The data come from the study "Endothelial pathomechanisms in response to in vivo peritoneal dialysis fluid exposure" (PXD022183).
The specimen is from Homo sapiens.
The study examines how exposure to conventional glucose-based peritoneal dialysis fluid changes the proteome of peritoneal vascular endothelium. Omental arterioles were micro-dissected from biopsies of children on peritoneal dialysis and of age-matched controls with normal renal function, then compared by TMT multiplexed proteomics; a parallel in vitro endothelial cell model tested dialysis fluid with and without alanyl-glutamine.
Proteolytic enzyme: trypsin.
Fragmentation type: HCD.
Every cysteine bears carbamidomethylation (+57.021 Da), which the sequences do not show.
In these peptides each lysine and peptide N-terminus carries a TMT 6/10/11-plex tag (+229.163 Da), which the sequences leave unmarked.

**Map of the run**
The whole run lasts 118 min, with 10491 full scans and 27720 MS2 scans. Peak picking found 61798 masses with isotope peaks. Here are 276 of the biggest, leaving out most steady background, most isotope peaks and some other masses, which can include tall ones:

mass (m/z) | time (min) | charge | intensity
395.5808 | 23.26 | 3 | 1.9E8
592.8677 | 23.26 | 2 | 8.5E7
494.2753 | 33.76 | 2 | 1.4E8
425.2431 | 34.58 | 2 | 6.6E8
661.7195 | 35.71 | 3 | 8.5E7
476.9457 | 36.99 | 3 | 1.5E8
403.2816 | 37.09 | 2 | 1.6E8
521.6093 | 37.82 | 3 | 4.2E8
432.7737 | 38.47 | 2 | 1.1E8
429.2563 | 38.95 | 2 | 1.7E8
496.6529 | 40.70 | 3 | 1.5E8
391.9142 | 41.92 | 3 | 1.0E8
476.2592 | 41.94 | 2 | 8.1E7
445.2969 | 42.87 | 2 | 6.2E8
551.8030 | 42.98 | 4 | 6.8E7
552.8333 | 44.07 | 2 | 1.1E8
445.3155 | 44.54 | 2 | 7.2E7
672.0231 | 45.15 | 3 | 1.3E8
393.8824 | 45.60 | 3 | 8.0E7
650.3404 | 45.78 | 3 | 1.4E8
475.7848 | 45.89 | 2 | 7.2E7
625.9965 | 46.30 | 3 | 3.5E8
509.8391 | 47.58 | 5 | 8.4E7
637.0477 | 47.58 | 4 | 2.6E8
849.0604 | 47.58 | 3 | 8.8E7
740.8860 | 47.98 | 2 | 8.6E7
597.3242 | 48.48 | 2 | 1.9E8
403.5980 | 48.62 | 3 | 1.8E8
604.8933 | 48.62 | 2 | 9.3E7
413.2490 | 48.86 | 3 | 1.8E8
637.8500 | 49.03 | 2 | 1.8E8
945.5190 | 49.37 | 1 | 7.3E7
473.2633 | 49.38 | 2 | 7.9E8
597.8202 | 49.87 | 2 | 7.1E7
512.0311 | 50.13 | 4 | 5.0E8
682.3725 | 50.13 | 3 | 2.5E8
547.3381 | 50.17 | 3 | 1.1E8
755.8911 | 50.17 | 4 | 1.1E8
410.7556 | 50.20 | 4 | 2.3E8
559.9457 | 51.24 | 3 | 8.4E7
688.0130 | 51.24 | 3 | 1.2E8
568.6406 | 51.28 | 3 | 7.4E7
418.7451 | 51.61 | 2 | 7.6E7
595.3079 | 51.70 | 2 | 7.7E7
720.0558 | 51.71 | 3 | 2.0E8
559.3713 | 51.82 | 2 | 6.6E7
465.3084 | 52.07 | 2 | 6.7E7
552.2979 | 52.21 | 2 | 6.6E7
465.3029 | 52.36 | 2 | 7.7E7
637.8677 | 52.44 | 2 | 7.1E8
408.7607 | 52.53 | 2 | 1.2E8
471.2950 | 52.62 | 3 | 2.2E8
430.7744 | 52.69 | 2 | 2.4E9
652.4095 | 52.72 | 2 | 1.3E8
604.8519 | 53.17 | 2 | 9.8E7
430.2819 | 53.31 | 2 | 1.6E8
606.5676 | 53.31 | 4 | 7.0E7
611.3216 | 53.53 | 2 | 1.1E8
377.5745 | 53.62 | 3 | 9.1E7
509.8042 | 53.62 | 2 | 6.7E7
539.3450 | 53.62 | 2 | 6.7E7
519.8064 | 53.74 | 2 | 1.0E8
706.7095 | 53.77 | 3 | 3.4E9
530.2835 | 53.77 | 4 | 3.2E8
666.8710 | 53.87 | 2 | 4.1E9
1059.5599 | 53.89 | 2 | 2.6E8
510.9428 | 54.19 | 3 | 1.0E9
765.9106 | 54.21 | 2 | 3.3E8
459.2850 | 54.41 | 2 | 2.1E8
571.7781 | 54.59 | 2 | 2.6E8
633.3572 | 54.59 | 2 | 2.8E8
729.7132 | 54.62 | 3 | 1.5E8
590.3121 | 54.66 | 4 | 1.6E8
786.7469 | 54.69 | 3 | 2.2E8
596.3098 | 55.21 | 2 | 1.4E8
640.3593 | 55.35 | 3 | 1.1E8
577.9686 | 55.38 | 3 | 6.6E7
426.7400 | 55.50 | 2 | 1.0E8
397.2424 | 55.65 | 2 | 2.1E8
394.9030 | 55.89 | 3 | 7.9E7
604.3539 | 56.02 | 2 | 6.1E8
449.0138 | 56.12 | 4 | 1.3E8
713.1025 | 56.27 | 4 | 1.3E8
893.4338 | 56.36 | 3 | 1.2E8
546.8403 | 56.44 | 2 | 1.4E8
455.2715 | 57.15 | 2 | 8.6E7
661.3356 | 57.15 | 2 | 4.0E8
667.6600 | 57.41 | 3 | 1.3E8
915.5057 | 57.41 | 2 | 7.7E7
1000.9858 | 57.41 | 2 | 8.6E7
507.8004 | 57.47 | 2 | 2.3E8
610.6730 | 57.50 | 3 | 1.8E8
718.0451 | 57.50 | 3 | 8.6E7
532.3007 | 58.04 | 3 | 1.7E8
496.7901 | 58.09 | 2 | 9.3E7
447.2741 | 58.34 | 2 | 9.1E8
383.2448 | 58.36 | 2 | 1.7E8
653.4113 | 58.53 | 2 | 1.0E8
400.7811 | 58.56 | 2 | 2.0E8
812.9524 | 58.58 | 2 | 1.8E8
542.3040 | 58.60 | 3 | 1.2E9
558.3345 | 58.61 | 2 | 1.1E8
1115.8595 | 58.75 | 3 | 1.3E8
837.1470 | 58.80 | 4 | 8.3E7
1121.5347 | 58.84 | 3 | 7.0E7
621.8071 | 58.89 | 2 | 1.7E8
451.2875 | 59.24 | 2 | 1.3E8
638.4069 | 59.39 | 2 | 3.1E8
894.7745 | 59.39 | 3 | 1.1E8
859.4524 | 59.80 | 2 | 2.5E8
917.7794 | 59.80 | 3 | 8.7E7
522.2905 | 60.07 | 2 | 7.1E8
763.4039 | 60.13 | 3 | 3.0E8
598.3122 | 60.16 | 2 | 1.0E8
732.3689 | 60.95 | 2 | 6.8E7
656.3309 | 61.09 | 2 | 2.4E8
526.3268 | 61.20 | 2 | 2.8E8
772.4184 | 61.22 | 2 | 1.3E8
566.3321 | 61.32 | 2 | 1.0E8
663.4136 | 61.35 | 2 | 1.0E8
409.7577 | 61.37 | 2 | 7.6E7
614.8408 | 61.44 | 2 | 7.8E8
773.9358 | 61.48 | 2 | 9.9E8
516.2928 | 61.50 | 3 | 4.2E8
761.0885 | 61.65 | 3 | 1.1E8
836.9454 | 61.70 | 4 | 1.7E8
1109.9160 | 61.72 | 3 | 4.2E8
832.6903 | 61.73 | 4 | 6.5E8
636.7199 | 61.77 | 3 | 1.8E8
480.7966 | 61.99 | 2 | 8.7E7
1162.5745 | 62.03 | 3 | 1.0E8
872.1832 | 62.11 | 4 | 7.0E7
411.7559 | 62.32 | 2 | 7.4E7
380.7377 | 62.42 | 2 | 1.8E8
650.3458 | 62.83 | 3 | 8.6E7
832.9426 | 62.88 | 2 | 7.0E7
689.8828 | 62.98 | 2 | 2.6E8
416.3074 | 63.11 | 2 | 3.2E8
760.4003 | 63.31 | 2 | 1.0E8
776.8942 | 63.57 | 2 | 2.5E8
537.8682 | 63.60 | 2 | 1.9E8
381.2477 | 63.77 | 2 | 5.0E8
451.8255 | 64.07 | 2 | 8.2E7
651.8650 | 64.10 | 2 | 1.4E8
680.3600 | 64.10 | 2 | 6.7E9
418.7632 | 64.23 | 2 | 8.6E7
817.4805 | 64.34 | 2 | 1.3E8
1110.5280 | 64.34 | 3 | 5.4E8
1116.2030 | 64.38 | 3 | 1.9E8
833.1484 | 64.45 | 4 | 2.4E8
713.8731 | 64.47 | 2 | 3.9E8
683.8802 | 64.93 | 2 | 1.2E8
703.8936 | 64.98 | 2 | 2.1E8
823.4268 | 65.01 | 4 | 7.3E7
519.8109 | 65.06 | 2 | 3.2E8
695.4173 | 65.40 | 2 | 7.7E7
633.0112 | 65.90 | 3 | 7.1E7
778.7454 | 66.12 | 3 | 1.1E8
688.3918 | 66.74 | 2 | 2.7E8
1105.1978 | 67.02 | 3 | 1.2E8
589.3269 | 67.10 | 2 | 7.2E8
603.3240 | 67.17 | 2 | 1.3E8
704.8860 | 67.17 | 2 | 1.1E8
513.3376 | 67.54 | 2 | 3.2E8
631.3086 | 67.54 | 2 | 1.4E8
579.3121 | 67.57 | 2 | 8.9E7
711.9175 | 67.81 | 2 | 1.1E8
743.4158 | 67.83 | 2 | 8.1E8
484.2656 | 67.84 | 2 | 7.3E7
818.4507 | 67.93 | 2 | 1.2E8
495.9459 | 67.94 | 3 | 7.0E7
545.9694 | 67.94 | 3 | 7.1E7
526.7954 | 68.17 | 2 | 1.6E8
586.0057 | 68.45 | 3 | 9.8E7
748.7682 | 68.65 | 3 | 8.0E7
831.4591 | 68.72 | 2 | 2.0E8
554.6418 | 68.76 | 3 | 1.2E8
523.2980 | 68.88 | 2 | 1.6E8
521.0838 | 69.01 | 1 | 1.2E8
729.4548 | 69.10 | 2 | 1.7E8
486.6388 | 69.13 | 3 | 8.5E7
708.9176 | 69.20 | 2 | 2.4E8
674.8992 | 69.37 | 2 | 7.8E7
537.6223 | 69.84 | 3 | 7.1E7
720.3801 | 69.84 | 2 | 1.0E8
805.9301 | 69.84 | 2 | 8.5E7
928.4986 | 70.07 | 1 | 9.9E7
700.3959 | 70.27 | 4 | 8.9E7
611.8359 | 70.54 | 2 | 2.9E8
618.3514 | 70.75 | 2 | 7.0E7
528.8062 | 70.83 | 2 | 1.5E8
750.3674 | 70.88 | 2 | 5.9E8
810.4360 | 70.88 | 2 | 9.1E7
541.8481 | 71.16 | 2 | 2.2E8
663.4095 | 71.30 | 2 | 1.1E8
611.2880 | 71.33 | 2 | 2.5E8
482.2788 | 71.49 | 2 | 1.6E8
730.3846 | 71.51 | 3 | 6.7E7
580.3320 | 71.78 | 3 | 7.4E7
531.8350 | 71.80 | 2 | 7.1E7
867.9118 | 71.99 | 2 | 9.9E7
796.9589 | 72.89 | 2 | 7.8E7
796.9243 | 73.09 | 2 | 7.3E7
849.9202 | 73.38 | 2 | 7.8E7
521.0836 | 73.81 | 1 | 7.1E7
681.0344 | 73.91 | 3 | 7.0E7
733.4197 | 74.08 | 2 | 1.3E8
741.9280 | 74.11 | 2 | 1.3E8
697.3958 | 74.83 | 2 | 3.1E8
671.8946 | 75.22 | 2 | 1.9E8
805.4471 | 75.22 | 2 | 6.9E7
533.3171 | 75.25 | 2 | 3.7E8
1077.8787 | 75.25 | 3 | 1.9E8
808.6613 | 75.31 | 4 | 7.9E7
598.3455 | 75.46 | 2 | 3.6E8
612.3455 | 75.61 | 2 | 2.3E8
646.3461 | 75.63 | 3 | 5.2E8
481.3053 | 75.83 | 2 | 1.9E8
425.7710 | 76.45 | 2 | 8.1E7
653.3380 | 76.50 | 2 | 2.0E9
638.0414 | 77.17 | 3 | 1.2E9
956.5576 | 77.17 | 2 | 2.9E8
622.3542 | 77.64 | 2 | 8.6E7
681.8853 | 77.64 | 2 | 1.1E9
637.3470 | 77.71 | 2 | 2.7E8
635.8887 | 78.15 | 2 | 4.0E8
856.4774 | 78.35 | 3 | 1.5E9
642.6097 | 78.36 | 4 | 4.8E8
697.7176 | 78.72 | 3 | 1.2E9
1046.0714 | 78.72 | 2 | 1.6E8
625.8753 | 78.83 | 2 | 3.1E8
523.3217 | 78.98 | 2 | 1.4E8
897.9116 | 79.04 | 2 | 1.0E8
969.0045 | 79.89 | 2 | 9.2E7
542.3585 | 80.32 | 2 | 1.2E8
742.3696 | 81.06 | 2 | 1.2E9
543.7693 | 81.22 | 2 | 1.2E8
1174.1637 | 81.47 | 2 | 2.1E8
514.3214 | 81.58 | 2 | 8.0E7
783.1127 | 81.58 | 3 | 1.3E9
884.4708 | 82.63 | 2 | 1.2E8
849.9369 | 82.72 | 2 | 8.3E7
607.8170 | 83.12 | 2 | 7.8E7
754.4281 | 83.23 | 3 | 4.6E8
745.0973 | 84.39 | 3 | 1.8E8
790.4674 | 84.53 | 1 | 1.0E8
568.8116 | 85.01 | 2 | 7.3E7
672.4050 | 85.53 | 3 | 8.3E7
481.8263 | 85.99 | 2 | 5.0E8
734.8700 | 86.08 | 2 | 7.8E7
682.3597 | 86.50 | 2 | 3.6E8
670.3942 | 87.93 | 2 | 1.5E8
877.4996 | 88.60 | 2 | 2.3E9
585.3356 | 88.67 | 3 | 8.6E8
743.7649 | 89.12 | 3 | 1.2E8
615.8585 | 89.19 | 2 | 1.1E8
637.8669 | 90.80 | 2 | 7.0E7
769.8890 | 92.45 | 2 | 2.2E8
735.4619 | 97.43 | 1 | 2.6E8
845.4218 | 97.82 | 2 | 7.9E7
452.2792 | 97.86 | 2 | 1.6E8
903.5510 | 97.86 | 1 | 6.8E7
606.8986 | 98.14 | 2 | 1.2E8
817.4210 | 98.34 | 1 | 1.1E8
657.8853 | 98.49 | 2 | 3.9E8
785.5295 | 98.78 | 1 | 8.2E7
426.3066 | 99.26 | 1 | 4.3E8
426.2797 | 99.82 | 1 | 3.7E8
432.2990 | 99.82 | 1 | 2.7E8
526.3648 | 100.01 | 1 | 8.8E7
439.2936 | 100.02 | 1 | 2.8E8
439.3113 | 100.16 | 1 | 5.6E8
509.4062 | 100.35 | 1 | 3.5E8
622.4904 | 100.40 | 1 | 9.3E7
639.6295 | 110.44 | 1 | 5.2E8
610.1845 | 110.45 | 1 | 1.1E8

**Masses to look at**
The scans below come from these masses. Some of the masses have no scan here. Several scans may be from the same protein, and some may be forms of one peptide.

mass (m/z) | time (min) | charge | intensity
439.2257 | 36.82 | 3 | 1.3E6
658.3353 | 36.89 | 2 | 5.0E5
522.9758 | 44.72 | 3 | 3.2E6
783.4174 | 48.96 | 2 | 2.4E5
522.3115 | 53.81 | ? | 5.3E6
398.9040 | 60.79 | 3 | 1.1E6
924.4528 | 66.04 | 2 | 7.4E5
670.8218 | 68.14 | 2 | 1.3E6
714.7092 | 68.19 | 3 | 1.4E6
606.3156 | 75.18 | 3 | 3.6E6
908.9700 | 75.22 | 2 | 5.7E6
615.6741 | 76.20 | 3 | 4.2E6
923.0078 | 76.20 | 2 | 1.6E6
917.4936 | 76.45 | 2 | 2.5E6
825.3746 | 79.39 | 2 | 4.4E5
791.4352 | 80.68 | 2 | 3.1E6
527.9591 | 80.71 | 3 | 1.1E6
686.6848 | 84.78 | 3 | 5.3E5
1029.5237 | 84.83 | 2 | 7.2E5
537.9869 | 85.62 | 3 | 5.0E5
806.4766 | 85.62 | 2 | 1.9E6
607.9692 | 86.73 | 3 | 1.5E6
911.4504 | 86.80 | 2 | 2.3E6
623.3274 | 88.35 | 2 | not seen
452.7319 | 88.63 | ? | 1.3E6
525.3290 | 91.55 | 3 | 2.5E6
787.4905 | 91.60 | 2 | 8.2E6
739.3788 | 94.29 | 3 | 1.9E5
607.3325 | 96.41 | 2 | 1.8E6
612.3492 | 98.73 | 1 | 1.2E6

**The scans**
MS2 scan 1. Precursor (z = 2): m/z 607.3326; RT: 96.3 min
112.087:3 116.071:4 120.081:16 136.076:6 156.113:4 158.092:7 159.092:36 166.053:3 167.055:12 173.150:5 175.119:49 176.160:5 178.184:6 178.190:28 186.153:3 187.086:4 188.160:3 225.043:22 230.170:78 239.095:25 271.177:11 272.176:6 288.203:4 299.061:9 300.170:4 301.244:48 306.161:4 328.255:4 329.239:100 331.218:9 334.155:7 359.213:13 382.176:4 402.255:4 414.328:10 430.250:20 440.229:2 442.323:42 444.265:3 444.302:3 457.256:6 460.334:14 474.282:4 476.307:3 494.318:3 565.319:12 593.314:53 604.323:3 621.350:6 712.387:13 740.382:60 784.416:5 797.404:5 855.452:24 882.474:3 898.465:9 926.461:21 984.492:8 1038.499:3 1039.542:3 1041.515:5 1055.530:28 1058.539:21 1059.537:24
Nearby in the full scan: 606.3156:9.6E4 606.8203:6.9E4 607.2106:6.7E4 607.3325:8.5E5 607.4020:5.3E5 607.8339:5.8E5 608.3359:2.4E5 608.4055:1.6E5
Shortlist:
- EAYFWLR: 0.99
Peaks accounted for:
112.087  imm(R-NH3)
120.081  imm(F)
136.076  imm(Y)
158.092  y1-NH3
159.092  imm(W)
175.119  y1
230.170  intact tag
271.177  y2-NH3
288.203  y2
331.218  a1
359.213  b1
382.176  AYF internal
402.255  a2
430.250  b2
457.256  y3-NH3
474.282  y3
565.319  a3
593.314  b3
604.323  y4-NH3
621.350  y4
712.387  a4
740.382  b4
784.416  y5
855.452  y6
898.465  a5
926.461  b5
1039.542  b6

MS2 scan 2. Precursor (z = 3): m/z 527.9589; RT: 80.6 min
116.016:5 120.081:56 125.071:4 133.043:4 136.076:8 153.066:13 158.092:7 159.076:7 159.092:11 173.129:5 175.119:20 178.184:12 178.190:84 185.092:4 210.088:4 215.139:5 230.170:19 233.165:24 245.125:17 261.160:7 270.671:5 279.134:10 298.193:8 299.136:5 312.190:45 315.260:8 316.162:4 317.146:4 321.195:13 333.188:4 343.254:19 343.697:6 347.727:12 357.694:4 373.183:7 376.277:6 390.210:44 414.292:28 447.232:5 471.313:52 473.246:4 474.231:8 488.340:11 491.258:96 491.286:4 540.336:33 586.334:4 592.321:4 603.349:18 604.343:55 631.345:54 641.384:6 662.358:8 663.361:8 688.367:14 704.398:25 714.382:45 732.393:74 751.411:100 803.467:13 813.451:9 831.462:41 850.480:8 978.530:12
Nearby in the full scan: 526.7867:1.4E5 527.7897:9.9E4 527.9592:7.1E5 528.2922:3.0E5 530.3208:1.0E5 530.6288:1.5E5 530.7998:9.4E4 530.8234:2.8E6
Shortlist:
- LAGCTVFITGASR: 0.99
Peaks accounted for:
120.081  imm(F)
133.043  imm(C(cam))
158.092  y1-NH3
159.076  TG internal
175.119  y1
215.139  IT internal
230.170  intact tag
233.165  FI-CO internal
245.125  y2-NH3
261.160  FI internal
315.260  a1
316.162  y3-NH3
317.146  TGAS internal
333.188  y3
343.254  b1
373.183  y4-NH3
390.210  y4
414.292  b2
471.313  b3
473.246  y5-H2O
474.231  y5-NH3
491.258  y5
586.334  y6-H2O
603.349  a4
604.343  y6
631.345  b4
704.398  a5
714.382  b5-H2O
732.393  b5
751.411  y7
803.467  a6
813.451  b6-H2O
831.462  b6
850.480  y8
978.530  b7

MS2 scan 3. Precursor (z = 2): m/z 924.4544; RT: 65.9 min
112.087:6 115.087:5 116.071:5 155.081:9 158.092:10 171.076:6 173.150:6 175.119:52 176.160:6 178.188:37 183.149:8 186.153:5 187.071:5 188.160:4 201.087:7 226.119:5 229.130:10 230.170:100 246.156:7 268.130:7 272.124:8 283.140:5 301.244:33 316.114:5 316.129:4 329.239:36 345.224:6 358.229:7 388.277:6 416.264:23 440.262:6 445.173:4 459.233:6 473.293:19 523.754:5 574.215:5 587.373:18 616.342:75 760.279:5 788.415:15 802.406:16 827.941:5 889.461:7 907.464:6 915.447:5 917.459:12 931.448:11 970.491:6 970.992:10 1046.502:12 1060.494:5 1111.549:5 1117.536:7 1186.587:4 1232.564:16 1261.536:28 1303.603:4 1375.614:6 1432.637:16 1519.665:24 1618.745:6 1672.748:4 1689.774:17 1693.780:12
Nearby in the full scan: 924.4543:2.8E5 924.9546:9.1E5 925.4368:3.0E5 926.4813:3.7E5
Shortlist:
- VSGPW[+31.9898]EEADAEAVAR: 0.90
Peaks accounted for:
112.087  imm(R-NH3)
155.081  GP internal
158.092  y1-NH3
175.119  y1
187.071  AD internal
201.087  EA internal
229.130  y2-NH3
230.170  intact tag
246.156  y2
272.124  AEA internal
301.244  a1
316.114  EAD internal
316.129  PW[+31.9898] internal
329.239  b1
345.224  y3
388.277  a2
445.173  PW[+31.9898]E internal
473.293  b3
574.215  PW[+31.9898]EE internal
616.342  y6
760.279  PW[+31.9898]EEAD internal
788.415  b5
802.406  y8
889.461  a6
915.447  p-H2O 2+
917.459  b6
931.448  y9
1046.502  b7
1060.494  y10
1117.536  b8
1232.564  b9
1261.536  y11-NH3
1303.603  b10
1375.614  y12
1432.637  b11
1519.665  y14

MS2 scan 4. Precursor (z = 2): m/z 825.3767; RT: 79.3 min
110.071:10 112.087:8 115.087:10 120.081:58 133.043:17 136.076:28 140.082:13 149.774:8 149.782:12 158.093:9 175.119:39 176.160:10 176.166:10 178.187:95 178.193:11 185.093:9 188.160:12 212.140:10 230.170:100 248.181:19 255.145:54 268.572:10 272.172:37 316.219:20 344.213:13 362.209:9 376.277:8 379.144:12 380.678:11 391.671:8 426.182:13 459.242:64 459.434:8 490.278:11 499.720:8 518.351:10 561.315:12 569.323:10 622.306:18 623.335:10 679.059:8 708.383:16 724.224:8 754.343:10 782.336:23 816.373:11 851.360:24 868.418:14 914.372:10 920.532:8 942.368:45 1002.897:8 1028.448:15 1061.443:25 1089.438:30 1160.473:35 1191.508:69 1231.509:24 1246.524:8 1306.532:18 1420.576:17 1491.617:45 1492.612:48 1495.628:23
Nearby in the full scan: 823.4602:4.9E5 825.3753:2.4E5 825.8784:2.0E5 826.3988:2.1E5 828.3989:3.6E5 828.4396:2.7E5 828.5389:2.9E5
Shortlist:
- NDYCCFAAFPR: 0.99
Peaks accounted for:
112.087  imm(R-NH3)
120.081  imm(F)
133.043  imm(C(cam))
136.076  imm(Y)
158.093  y1-NH3
175.119  y1
230.170  intact tag
255.145  y2-NH3
272.172  y2
316.219  a1
344.213  b1
379.144  CFA internal
459.242  b2
490.278  y4
561.315  y5
622.306  b3
708.383  y6
754.343  a4
782.336  b4
816.373  p-H2O 2+
868.418  y7
914.372  a5
942.368  b5
1028.448  y8
1061.443  a6
1089.438  b6
1160.473  b7
1191.508  y9
1231.509  b8
1306.532  y10

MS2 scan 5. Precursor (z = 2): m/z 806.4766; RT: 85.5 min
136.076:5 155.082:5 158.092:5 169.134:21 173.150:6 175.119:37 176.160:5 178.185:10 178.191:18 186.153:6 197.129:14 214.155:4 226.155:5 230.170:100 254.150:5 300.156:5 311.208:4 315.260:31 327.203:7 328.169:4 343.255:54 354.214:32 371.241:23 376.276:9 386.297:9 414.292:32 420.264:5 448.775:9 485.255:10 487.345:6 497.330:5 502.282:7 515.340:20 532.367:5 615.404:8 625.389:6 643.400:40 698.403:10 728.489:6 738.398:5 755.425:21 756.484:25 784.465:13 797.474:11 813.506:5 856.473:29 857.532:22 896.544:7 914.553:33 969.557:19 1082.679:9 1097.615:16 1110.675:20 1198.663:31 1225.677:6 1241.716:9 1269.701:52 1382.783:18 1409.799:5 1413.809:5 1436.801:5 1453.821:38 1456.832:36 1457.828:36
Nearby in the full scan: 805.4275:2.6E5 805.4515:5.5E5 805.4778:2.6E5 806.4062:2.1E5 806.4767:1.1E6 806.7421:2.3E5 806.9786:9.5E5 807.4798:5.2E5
Shortlist:
- LATQLTGPVMPVR: 0.99
Peaks accounted for:
155.082  GP internal
158.092  y1-NH3
169.134  PV-CO internal
175.119  y1
197.129  PV internal
230.170  intact tag
254.150  GPV internal
315.260  a1
328.169  PVM internal
343.255  b1
354.214  y3-NH3
371.241  y3
386.297  a2
414.292  b2
485.255  y4-NH3
487.345  a3
497.330  b3-H2O
502.282  y4
515.340  b3
615.404  a4
625.389  b4-H2O
643.400  b4
698.403  y6
728.489  a5
738.398  y7-NH3
755.425  y7
756.484  b5
797.474  p-H2O 2+
856.473  y8
857.532  b6
896.544  b7-H2O
914.553  b7
969.557  y9
1082.679  a9
1097.615  y10
1110.675  b9
1198.663  y11
1241.716  b10
1269.701  y12

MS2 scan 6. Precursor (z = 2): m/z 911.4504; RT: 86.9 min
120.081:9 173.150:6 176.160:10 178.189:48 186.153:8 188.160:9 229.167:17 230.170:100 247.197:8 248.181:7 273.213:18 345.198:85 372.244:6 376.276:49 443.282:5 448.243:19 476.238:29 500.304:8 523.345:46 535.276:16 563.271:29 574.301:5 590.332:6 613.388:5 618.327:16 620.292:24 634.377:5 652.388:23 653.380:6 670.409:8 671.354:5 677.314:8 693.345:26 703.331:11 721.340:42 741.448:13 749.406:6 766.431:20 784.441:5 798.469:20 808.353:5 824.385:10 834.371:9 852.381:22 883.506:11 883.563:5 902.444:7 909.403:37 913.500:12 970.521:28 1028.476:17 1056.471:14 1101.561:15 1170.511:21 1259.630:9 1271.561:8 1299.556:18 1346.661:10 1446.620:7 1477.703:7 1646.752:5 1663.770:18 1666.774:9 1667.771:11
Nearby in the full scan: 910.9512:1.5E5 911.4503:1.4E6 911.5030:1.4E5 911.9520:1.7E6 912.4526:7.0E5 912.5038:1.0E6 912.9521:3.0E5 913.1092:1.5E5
Shortlist:
- DMSGTMGFNEFK: 0.99
Peaks accounted for:
120.081  imm(F)
230.170  intact tag
345.198  b1
376.276  y1
448.243  a2
476.238  b2
523.345  y2
535.276  a3
563.271  b3
620.292  b4
634.377  y3-H2O
652.388  y3
693.345  a5
703.331  b5-H2O
721.340  b5
749.406  y4-NH3
766.431  y4
824.385  a6
834.371  b6-H2O
852.381  b6
902.444  p-H2O 2+
909.403  b7
913.500  y5
970.521  y6
1028.476  a8
1056.471  b8
1101.561  y7
1170.511  b9
1259.630  y9
1271.561  a10
1299.556  b10
1346.661  y10
1446.620  b11
1477.703  y11

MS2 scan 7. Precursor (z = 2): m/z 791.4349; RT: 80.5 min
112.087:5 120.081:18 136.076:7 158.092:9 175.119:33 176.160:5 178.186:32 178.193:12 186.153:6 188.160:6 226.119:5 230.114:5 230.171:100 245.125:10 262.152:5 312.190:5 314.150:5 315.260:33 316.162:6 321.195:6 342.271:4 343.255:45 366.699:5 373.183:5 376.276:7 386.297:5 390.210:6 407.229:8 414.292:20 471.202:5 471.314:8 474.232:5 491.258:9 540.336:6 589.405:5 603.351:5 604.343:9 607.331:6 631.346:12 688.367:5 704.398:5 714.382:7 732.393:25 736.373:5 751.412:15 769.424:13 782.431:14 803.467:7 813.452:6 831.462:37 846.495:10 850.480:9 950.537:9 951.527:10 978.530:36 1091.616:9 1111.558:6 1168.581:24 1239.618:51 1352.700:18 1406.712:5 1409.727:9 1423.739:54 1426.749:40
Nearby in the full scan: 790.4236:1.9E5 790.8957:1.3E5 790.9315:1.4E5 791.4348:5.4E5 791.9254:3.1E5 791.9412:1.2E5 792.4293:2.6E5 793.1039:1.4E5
The same neutral mass as scan 2, at another charge and at about the same time. Shared peaks include that scan's b6, b7, y1, y4, y5, y6, y7 and y8.
Shortlist:
- LAGCTVFITGASR: 0.99
Peaks accounted for:
112.087  imm(R-NH3)
120.081  imm(F)
158.092  y1-NH3
175.119  y1
230.114  TGA internal
230.171  intact tag
245.125  y2-NH3
262.152  y2
315.260  a1
316.162  y3-NH3
343.255  b1
373.183  y4-NH3
386.297  a2
390.210  y4
414.292  b2
471.314  b3
474.232  y5-NH3
491.258  y5
603.351  a4
604.343  y6
631.346  b4
704.398  a5
714.382  b5-H2O
732.393  b5
751.412  y7
782.431  p-H2O 2+
803.467  a6
813.452  b6-H2O
831.462  b6
850.480  y8
950.537  a7
951.527  y9
978.530  b7
1091.616  b8
1111.558  y10
1168.581  y11
1239.618  y12

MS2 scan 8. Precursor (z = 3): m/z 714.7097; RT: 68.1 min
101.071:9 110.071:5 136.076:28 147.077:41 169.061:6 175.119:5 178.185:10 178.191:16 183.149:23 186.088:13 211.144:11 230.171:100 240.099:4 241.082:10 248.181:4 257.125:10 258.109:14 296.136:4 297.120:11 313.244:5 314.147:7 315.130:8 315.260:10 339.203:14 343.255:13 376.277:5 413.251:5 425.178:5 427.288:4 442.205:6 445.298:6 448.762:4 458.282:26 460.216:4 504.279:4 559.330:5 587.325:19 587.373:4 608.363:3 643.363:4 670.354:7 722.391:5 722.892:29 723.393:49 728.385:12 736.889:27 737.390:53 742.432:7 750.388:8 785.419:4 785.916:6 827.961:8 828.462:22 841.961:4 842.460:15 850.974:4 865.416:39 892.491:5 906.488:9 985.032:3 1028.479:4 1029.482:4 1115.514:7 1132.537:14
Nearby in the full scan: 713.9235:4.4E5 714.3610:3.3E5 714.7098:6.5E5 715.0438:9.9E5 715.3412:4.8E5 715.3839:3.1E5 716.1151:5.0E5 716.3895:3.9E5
Shortlist:
- IDEYDYSKPIQGQQ: 0.99
Peaks accounted for:
101.071  imm(Q)
136.076  imm(Y)
147.077  y1
230.171  intact tag
257.125  y2-H2O
258.109  y2-NH3
314.147  y3-H2O
315.130  y3-NH3
315.260  a1
339.203  PIQ internal
343.255  b1
442.205  y4-H2O
458.282  b2
460.216  y4
559.330  a3
587.325  b3
608.363  YSK internal
670.354  y6
722.391  a4
723.393  DYSK internal
736.889  b8 2+
750.388  b4
785.419  b9 2+
785.916  b9 2+ isotope
841.961  b10 2+
865.416  b5
1028.479  b6
1029.482  b6 isotope
1115.514  b7

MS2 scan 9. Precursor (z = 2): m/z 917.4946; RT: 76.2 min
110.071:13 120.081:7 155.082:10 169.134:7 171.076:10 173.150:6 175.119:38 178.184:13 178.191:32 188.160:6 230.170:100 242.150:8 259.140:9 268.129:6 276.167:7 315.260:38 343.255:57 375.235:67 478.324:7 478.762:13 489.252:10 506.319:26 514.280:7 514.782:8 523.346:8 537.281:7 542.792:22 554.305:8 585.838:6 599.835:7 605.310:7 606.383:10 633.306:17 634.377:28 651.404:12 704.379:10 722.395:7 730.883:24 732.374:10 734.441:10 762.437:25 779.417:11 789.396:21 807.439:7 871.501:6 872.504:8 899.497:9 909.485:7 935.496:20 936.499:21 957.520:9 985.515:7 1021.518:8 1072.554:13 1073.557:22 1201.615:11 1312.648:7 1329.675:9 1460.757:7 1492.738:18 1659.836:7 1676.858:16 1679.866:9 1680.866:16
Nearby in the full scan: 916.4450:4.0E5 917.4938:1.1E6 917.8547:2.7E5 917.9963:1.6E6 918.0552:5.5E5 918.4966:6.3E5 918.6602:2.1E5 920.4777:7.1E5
Shortlist:
- LYQQHGAGLFDVTR: 0.99
Peaks accounted for:
110.071  imm(H)
120.081  imm(F)
175.119  y1
230.170  intact tag
242.150  AGL internal
259.140  y2-NH3
276.167  y2
315.260  a1
343.255  b1
375.235  y3
478.324  a2
506.319  b2
514.280  b7 2+
514.782  b7 2+ isotope
542.792  b8 2+
606.383  a3
634.377  b3
734.441  a4
762.437  b4
807.439  y7
871.501  a5
899.497  b5
935.496  y9
936.499  y9 isotope
1072.554  y10

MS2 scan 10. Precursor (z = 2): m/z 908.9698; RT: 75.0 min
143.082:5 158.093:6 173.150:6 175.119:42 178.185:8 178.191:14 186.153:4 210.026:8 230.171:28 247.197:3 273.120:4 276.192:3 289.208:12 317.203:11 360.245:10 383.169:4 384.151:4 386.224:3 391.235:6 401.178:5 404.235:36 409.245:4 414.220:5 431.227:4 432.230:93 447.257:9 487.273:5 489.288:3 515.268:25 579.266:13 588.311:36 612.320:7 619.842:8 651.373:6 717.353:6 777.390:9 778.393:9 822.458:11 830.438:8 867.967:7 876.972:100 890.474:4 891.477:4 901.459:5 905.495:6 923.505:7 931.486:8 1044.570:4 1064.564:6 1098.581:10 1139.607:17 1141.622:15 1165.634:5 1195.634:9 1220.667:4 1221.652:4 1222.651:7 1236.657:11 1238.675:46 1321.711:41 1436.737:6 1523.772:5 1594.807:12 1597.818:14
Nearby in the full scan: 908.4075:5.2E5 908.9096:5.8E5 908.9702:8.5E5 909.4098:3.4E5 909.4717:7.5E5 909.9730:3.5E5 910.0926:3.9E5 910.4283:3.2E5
Shortlist:
- SDM[+15.9949]PPLTLEGIQDR: 0.99
Peaks accounted for:
158.093  y1-NH3
175.119  y1
230.171  intact tag
273.120  y2-NH3
289.208  a1
317.203  b1
401.178  y3-NH3
404.235  a2
409.245  PPLT internal
414.220  b2-H2O
432.230  b2
515.268  b3-CH4SO
579.266  b3
588.311  y5
612.320  b4-CH4SO
619.842  y11 2+
651.373  PPLTLE internal
717.353  y6
822.458  b6-CH4SO
830.438  y7
876.972  p-CH4SO 2+
923.505  b7-CH4SO
931.486  y8
1044.570  y9
1141.622  y10
1165.634  b9-CH4SO
1220.667  y11-H2O
1221.652  y11-NH3
1222.651  b10-CH4SO
1238.675  y11
1321.711  y12-CH4SO
1436.737  y13-CH4SO

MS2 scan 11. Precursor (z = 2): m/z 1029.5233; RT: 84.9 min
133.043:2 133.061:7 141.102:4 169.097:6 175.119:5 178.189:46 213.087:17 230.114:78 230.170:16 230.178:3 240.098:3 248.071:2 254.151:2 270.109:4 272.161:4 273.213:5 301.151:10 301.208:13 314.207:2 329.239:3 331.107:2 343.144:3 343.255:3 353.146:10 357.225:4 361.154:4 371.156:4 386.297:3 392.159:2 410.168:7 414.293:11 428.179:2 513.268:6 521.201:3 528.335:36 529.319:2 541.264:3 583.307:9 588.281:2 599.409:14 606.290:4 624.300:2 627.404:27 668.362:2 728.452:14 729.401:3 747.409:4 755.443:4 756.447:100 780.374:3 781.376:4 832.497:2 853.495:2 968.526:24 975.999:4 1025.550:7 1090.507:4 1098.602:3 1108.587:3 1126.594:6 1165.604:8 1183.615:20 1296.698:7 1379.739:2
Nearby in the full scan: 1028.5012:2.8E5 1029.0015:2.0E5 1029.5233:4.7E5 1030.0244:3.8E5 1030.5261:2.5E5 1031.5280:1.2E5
Shortlist:
- ALNVEPDGTGLTCSLAPN: 0.99
Peaks accounted for:
133.043  imm(C(cam))
133.061  y1
141.102  AP-CO internal
169.097  AP internal
213.087  y2-NH3
230.114  y2
230.170  intact tag
248.071  CS internal
254.151  TGL-H2O internal
270.109  PDG internal
272.161  TGL internal
273.213  a1
301.151  y3
301.208  b1
343.144  CSL-H2O internal
361.154  CSL internal
371.156  PDGT internal
386.297  a2
414.293  b2
428.179  PDGTG internal
528.335  b3
541.264  PDGTGL internal
599.409  a4
627.404  b4
728.452  a5
756.447  b5
853.495  b6
968.526  b7
1025.550  b8
1098.602  a9
1108.587  b9-H2O
1126.594  b9
1165.604  b10-H2O
1183.615  b10
1296.698  b11
1379.739  b12-H2O

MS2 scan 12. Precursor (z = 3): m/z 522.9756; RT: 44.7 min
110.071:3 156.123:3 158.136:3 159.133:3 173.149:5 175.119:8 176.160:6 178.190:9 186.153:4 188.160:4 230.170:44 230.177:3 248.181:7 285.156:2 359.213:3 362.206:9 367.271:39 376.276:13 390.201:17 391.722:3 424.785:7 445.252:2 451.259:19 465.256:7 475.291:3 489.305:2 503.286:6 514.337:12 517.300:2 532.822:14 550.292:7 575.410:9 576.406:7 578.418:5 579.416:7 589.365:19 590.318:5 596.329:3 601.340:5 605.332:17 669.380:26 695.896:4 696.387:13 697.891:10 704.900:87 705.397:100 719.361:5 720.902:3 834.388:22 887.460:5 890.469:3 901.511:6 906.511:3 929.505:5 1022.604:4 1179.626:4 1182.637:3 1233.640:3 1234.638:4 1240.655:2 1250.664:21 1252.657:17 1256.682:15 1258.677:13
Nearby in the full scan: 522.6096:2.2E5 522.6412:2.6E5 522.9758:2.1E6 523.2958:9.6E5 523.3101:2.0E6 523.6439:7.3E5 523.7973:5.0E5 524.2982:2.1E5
Shortlist:
- CLSEDKK: 0.99
Peaks accounted for:
230.170  intact tag
362.206  a1
367.271  y2 2+
376.276  y1
390.201  b1
424.785  y3 2+
475.291  a2
489.305  y4 2+
503.286  b2
517.300  p-NH3 3+
532.822  y5 2+
589.365  y6 2+
590.318  b3
596.329  b6 2+
719.361  b4
834.388  b5

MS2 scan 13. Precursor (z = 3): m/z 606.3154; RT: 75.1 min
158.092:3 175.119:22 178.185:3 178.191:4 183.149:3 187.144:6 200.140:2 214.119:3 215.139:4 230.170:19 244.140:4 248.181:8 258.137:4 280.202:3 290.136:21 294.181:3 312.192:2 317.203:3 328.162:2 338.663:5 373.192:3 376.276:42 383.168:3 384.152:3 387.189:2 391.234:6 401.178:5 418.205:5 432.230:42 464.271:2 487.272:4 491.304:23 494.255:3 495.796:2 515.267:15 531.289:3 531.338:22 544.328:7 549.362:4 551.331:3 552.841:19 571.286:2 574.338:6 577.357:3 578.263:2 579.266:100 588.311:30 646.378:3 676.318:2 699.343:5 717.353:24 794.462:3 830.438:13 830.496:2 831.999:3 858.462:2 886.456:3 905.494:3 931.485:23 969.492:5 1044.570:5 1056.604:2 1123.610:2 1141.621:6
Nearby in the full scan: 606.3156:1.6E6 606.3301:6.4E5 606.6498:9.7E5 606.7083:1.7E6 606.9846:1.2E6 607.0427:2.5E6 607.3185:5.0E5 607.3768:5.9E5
Same neutral mass as scan 10, at another charge and at about the same time. The peaks in common include scan 10's b3, y1, y5, y6, y7, y8, y9 and y10.
Shortlist:
- SDM[+15.9949]PPLTLEGIQDR: 0.99
Peaks accounted for:
158.092  y1-NH3
175.119  y1
187.144  LT-CO internal
215.139  LT internal
230.170  intact tag
294.181  PLT-H2O internal
312.192  PLT internal
317.203  b1
401.178  y3-NH3
418.205  y3
432.230  b2
515.267  b3-CH4SO
531.289  y4
571.286  y5-NH3
579.266  b3
588.311  y5
676.318  b4
699.343  y6-H2O
717.353  y6
830.438  y7
858.462  a6
886.456  b6
931.485  y8
969.492  b7-H2O
1044.570  y9
1123.610  y10-H2O
1141.621  y10

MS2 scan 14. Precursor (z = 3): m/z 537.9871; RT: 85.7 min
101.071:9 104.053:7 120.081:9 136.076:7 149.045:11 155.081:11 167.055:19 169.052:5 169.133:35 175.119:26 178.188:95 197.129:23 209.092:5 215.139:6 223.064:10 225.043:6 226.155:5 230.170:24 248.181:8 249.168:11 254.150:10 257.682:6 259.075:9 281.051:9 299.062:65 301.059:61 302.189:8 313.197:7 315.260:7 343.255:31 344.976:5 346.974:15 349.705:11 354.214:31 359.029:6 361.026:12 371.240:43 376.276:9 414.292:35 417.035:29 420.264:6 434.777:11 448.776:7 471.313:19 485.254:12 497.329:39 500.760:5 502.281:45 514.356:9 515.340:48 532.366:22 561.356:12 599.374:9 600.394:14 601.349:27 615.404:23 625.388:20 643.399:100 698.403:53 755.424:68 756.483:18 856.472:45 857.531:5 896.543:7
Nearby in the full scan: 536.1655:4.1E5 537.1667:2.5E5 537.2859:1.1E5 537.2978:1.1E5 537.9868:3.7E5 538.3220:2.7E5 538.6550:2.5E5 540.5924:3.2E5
The same neutral mass as scan 5, in a different charge state and at about the same time. Shared peaks include that scan's b5, b6, y1, y3, y4, y6, y7 and y8.
Shortlist:
- LATQLTGPVMPVR: 0.99
Peaks accounted for:
101.071  imm(Q)
104.053  imm(M)
155.081  GP internal
169.133  PV-CO internal
175.119  y1
197.129  PV internal
215.139  LT internal
230.170  intact tag
254.150  GPV internal
315.260  a1
343.255  b1
349.705  y6 2+
354.214  y3-NH3
371.240  y3
414.292  b2
485.254  y4-NH3
497.329  b3-H2O
502.281  y4
515.340  b3
601.349  y5
615.404  a4
625.388  b4-H2O
643.399  b4
698.403  y6
755.424  y7
756.483  b5
856.472  y8
857.531  b6
896.543  b7-H2O

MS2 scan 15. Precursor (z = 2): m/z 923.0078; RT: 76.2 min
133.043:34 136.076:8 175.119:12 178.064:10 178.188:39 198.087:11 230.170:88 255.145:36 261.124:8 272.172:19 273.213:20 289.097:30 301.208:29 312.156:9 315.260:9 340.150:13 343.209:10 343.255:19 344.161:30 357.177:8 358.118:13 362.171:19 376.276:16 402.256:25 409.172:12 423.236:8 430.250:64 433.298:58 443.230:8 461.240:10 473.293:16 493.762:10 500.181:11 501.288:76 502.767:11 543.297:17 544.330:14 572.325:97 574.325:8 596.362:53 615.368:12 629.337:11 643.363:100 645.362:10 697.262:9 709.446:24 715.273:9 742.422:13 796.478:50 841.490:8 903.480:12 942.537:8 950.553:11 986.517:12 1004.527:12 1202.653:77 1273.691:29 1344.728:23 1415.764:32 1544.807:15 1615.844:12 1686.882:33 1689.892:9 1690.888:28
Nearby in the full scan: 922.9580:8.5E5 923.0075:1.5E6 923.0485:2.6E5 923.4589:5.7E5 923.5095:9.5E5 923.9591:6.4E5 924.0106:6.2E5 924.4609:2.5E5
Shortlist:
- AEAAAPYTVLAQSAPR: 0.99
Peaks accounted for:
136.076  imm(Y)
175.119  y1
230.170  intact tag
255.145  y2-NH3
261.124  PY internal
272.172  y2
273.213  a1
301.208  b1
343.209  y3
344.161  PYT-H2O internal
362.171  PYT internal
402.256  a2
430.250  b2
461.240  PYTV internal
473.293  a3
501.288  b3
544.330  a4
572.325  b4
574.325  PYTVL internal
615.368  a5
629.337  y6
643.363  b5
645.362  PYTVLA internal
742.422  y7
841.490  y8
903.480  b7
942.537  y9
986.517  b8-H2O
1004.527  b8
1202.653  y11
1273.691  y12
1344.728  y13
1415.764  b12
1544.807  y15

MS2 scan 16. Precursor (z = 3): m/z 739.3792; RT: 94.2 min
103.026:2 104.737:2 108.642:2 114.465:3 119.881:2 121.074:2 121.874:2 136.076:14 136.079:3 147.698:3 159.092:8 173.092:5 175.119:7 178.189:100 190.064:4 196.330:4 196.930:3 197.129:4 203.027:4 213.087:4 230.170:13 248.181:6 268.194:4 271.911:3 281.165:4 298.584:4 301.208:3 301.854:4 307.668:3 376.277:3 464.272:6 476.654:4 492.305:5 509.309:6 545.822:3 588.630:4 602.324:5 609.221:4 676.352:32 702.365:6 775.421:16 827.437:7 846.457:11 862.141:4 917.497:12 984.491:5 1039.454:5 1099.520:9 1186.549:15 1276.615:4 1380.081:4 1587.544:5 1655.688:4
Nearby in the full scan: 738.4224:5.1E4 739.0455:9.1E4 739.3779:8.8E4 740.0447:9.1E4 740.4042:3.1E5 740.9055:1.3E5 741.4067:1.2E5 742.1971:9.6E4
Shortlist:
- AYPDVAALSDGYW[+3.9949]VVSNR: 0.80
Peaks accounted for:
136.076  imm(Y)
159.092  imm(W)
175.119  y1
230.170  intact tag
301.208  b1
464.272  b2
676.352  b4
775.421  b5
846.457  b6
917.497  b7
984.491  y8
1099.520  y9
1186.549  y10

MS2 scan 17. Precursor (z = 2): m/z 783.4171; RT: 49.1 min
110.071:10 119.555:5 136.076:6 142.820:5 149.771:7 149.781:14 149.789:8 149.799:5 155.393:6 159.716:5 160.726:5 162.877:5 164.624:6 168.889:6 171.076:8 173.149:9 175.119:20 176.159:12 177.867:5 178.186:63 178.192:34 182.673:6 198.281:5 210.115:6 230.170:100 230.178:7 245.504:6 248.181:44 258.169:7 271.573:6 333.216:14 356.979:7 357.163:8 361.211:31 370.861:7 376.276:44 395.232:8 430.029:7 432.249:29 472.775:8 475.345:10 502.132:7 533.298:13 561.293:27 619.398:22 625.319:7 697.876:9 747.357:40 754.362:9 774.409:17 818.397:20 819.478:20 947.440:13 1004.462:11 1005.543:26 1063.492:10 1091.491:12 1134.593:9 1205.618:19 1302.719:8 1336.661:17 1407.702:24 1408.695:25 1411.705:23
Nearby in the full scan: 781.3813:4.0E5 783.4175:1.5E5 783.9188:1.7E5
Shortlist:
- MAEGEAEGSVK: 0.99
Peaks accounted for:
230.170  intact tag
333.216  a1
361.211  b1
376.276  y1
432.249  b2
475.345  y2
533.298  a3
561.293  b3
619.398  y4
747.357  b5
774.409  p-H2O 2+
818.397  b6
819.478  y6
947.440  b7
1004.462  b8
1005.543  y8
1063.492  a9
1091.491  b9
1134.593  y9
1205.618  y10

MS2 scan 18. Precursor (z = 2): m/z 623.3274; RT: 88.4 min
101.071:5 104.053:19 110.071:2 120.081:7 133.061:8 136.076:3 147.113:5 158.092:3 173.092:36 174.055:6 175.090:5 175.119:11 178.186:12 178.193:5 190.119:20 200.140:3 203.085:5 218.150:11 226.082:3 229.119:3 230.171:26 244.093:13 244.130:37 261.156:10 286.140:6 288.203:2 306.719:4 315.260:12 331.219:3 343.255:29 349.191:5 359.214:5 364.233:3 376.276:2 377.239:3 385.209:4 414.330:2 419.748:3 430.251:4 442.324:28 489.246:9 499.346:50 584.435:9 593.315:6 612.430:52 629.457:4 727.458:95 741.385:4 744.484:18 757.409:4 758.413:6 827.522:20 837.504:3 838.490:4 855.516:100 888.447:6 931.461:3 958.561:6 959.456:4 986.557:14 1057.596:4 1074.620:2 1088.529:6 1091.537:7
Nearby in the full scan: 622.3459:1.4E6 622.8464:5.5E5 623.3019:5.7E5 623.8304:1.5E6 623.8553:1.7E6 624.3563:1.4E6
Shortlist:
- EAYFW[+31.9898]LR: 0.40
Peaks accounted for:
120.081  imm(F)
136.076  imm(Y)
158.092  y1-NH3
175.119  y1
230.171  intact tag
288.203  y2
331.219  a1
359.214  b1
430.251  b2
489.246  y3-NH3
593.315  b3

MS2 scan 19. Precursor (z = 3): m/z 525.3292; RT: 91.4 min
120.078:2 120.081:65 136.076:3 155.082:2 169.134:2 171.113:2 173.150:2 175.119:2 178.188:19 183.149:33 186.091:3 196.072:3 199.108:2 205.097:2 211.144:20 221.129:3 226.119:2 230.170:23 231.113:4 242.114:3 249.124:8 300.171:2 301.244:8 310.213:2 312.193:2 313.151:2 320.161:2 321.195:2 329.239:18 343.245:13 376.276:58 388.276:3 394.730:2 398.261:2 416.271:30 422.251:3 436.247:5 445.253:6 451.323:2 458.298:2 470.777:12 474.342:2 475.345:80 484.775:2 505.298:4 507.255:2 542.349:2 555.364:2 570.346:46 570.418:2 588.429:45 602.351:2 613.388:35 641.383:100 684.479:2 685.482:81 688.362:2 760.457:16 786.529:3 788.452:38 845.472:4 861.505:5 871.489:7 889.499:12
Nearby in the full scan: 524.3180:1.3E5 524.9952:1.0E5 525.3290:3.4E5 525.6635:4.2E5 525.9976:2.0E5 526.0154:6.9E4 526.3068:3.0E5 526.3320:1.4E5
Shortlist:
- VSPGAFTPLVK: 0.99
Peaks accounted for:
120.081  imm(F)
155.082  PG internal
171.113  TP-CO internal
183.149  PL-CO internal
199.108  TP internal
211.144  PL internal
221.129  FT-CO internal
226.119  PGA internal
230.170  intact tag
231.113  FT-H2O internal
242.114  SPG internal
249.124  FT internal
301.244  a1
310.213  PLV internal
312.193  TPL internal
313.151  SPGA internal
320.161  AFT internal
329.239  b1
343.245  y4 2+
376.276  y1
388.276  a2
398.261  b2-H2O
416.271  b2
458.298  y6-H2O 2+
475.345  y2
542.349  a4
570.346  b4
570.418  y3-H2O
588.429  y3
613.388  a5
641.383  b5
685.482  y4
760.457  a6
786.529  y5
788.452  b6
861.505  a7
871.489  b7-H2O
889.499  b7

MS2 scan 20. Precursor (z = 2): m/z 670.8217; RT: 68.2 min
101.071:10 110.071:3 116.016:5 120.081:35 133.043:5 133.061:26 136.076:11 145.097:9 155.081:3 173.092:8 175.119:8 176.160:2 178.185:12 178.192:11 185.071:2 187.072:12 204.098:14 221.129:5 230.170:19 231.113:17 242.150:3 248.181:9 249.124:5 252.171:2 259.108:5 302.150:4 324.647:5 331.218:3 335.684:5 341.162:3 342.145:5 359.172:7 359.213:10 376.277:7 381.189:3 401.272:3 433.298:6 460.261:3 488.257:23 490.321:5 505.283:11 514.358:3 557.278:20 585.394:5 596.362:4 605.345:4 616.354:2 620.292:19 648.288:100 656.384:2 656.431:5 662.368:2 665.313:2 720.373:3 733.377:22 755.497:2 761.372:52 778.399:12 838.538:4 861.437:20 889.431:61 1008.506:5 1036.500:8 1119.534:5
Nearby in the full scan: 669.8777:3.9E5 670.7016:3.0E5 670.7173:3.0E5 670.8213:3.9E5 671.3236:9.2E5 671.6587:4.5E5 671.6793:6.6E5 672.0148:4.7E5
Shortlist:
- EECLQFTAN: 0.99
Peaks accounted for:
101.071  imm(Q)
120.081  imm(F)
133.043  imm(C(cam))
133.061  y1
145.097  TA-CO internal
155.081  TA-H2O internal
173.092  TA internal
187.072  y2-NH3
204.098  y2
221.129  FT-CO internal
230.170  intact tag
231.113  FT-H2O internal
242.150  LQ internal
249.124  FT internal
331.218  a1
359.213  b1
460.261  a2
488.257  b2
620.292  a3
648.288  b3
733.377  a4
761.372  b4
861.437  a5
889.431  b5
1008.506  a6
1036.500  b6
1119.534  b7-H2O

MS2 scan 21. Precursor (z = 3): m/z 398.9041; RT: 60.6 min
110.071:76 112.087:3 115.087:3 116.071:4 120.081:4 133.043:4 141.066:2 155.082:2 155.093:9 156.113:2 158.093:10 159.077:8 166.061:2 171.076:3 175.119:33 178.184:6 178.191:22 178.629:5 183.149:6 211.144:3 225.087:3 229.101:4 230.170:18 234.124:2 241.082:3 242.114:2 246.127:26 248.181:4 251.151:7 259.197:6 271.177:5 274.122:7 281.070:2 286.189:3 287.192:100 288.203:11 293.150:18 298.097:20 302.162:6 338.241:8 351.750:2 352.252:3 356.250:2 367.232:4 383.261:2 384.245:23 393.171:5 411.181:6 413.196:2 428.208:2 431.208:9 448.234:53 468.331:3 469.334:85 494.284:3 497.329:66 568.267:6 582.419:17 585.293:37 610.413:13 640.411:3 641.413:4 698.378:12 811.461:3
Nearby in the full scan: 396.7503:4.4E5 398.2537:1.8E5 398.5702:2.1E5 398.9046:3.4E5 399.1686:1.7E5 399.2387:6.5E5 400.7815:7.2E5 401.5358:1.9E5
Shortlist:
- GPLLHCLR: 0.99
Peaks accounted for:
110.071  imm(H)
112.087  imm(R-NH3)
133.043  imm(C(cam))
158.093  y1-NH3
175.119  y1
183.149  PL-CO internal
211.144  PL internal
230.170  intact tag
246.127  CL-CO internal
251.151  LH internal
259.197  a1
271.177  y2-NH3
274.122  CL internal
287.192  b1
288.203  y2
293.150  y4 2+
298.097  HC internal
356.250  a2
384.245  b2
411.181  LHC internal
431.208  y3-NH3
448.234  y3
469.334  a3
497.329  b3
568.267  y4-NH3
582.419  a4
585.293  y4
610.413  b4
698.378  y5
811.461  y6

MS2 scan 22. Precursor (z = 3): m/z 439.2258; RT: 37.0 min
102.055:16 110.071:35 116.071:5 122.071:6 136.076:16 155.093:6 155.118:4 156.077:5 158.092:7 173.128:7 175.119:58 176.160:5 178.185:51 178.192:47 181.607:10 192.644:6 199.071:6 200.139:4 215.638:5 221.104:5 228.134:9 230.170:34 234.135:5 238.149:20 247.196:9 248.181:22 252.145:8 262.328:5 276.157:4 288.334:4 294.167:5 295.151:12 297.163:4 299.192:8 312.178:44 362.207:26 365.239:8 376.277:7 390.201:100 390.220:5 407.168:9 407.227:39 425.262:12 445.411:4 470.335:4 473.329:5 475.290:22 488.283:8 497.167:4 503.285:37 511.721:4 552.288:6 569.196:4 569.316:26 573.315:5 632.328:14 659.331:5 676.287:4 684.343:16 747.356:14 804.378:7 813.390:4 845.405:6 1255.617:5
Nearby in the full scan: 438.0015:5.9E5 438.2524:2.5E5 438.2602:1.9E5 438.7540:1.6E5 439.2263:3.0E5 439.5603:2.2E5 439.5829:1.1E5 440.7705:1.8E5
Shortlist:
- CIEDGSIHR: 0.99
Peaks accounted for:
102.055  imm(E)
110.071  imm(H)
158.092  y1-NH3
175.119  y1
230.170  intact tag
276.157  y5-H2O 2+
294.167  y2-H2O
295.151  y2-NH3
312.178  y2
362.207  a1
390.201  b1
425.262  y3
475.290  a2
503.285  b2
552.288  y5-NH3
569.316  y5
632.328  b3
684.343  y6
747.356  b4
804.378  b5
813.390  y7

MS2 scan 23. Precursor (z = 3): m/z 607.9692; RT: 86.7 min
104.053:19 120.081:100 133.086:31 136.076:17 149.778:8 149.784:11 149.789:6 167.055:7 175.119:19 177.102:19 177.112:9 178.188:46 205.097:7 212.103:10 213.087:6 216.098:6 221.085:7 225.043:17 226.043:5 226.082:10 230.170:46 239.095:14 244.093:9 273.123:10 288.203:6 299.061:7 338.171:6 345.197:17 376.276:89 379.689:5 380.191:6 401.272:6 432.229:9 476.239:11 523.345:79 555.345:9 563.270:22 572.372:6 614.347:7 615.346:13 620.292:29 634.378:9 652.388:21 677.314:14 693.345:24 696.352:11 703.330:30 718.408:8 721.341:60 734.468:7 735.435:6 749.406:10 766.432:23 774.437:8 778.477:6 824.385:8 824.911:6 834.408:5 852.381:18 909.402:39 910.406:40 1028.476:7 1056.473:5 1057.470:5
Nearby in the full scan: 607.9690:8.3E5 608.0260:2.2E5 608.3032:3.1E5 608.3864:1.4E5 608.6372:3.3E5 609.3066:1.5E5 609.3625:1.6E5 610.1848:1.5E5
The same neutral mass as scan 6, in a different charge state and at about the same time. Shared peaks include that scan's b5, b6, b7, b8, y1, y2, y3 and y4.
Shortlist:
- DMSGTMGFNEFK: 0.99
Peaks accounted for:
104.053  imm(M)
120.081  imm(F)
177.102  GF-CO internal
205.097  GF internal
216.098  NE-CO internal
226.082  NE-H2O internal
230.170  intact tag
244.093  NE internal
345.197  b1
376.276  y1
476.239  b2
523.345  y2
563.270  b3
620.292  b4
634.378  y3-H2O
652.388  y3
693.345  a5
703.330  b5-H2O
721.341  b5
749.406  y4-NH3
766.432  y4
824.385  a6
852.381  b6
909.402  b7
910.406  b7 isotope
1028.476  a8
1056.473  b8
1057.470  b8 isotope

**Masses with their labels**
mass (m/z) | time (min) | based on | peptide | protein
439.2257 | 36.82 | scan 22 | CIEDGSIHR | SDHA
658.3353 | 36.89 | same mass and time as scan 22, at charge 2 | CIEDGSIHR | SDHA
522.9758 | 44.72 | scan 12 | CLSEDKK | CFL1
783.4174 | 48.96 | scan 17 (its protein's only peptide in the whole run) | MAEGEAEGSVK | OPTN (rests on one peptide)
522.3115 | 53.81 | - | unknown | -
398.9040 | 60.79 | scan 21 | GPLLHCLR | SLC27A3
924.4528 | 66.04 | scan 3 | VSGPW[+31.9898]EEADAEAVAR | LTBP4
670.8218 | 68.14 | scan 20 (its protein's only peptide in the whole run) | EECLQFTAN | PSMB6 (rests on one peptide)
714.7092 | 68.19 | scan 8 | IDEYDYSKPIQGQQ | SDHA
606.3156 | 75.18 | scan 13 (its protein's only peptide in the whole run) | SDM[+15.9949]PPLTLEGIQDR | NDUFAB1 (rests on one peptide)
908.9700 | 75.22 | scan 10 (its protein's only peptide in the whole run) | SDM[+15.9949]PPLTLEGIQDR | NDUFAB1 (rests on one peptide)
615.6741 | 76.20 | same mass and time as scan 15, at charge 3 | AEAAAPYTVLAQSAPR | LTBP4
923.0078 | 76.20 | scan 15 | AEAAAPYTVLAQSAPR | LTBP4
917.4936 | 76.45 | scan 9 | LYQQHGAGLFDVTR | TPP1
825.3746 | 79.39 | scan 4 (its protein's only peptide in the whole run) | NDYCCFAAFPR | CHL1 (rests on one peptide)
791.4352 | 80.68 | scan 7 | LAGCTVFITGASR | HSDL2
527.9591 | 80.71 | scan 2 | LAGCTVFITGASR | HSDL2
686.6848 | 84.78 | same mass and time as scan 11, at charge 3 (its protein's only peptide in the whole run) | ALNVEPDGTGLTCSLAPN | PRDX5 (rests on one peptide)
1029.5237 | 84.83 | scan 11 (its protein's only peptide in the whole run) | ALNVEPDGTGLTCSLAPN | PRDX5 (rests on one peptide)
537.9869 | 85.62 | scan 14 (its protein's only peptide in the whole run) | LATQLTGPVMPVR | RPL13 (rests on one peptide)
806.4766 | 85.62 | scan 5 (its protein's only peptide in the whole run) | LATQLTGPVMPVR | RPL13 (rests on one peptide)
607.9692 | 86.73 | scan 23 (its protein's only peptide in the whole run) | DMSGTMGFNEFK | SRI (rests on one peptide)
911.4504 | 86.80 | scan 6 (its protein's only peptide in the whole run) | DMSGTMGFNEFK | SRI (rests on one peptide)
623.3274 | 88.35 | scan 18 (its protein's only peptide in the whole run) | EAYFW[+31.9898]LR (only a guess) | STT3B, if the peptide is right (rests on one peptide)
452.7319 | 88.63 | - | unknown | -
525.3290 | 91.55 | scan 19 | VSPGAFTPLVK | DCN
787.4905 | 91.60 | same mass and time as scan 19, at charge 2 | VSPGAFTPLVK | DCN
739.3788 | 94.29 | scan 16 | AYPDVAALSDGYW[+3.9949]VVSNR (uncertain) | TPP1, if the peptide is right
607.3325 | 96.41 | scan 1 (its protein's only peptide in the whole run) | EAYFWLR | STT3B (rests on one peptide)
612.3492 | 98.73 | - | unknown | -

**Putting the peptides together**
- Scans 3 and 15: 2 peptides of Latent-transforming growth factor beta-binding protein 4 (LTBP4, Q8N2S1). These scans cover residues 240-254 and 261-276 of its 1624 residues.
- Scans 8 and 22: 2 peptides of Succinate dehydrogenase [ubiquinone] flavoprotein subunit, mitochondrial (SDHA, P31040). These scans cover residues 238-246 and 601-614 of its 664 residues.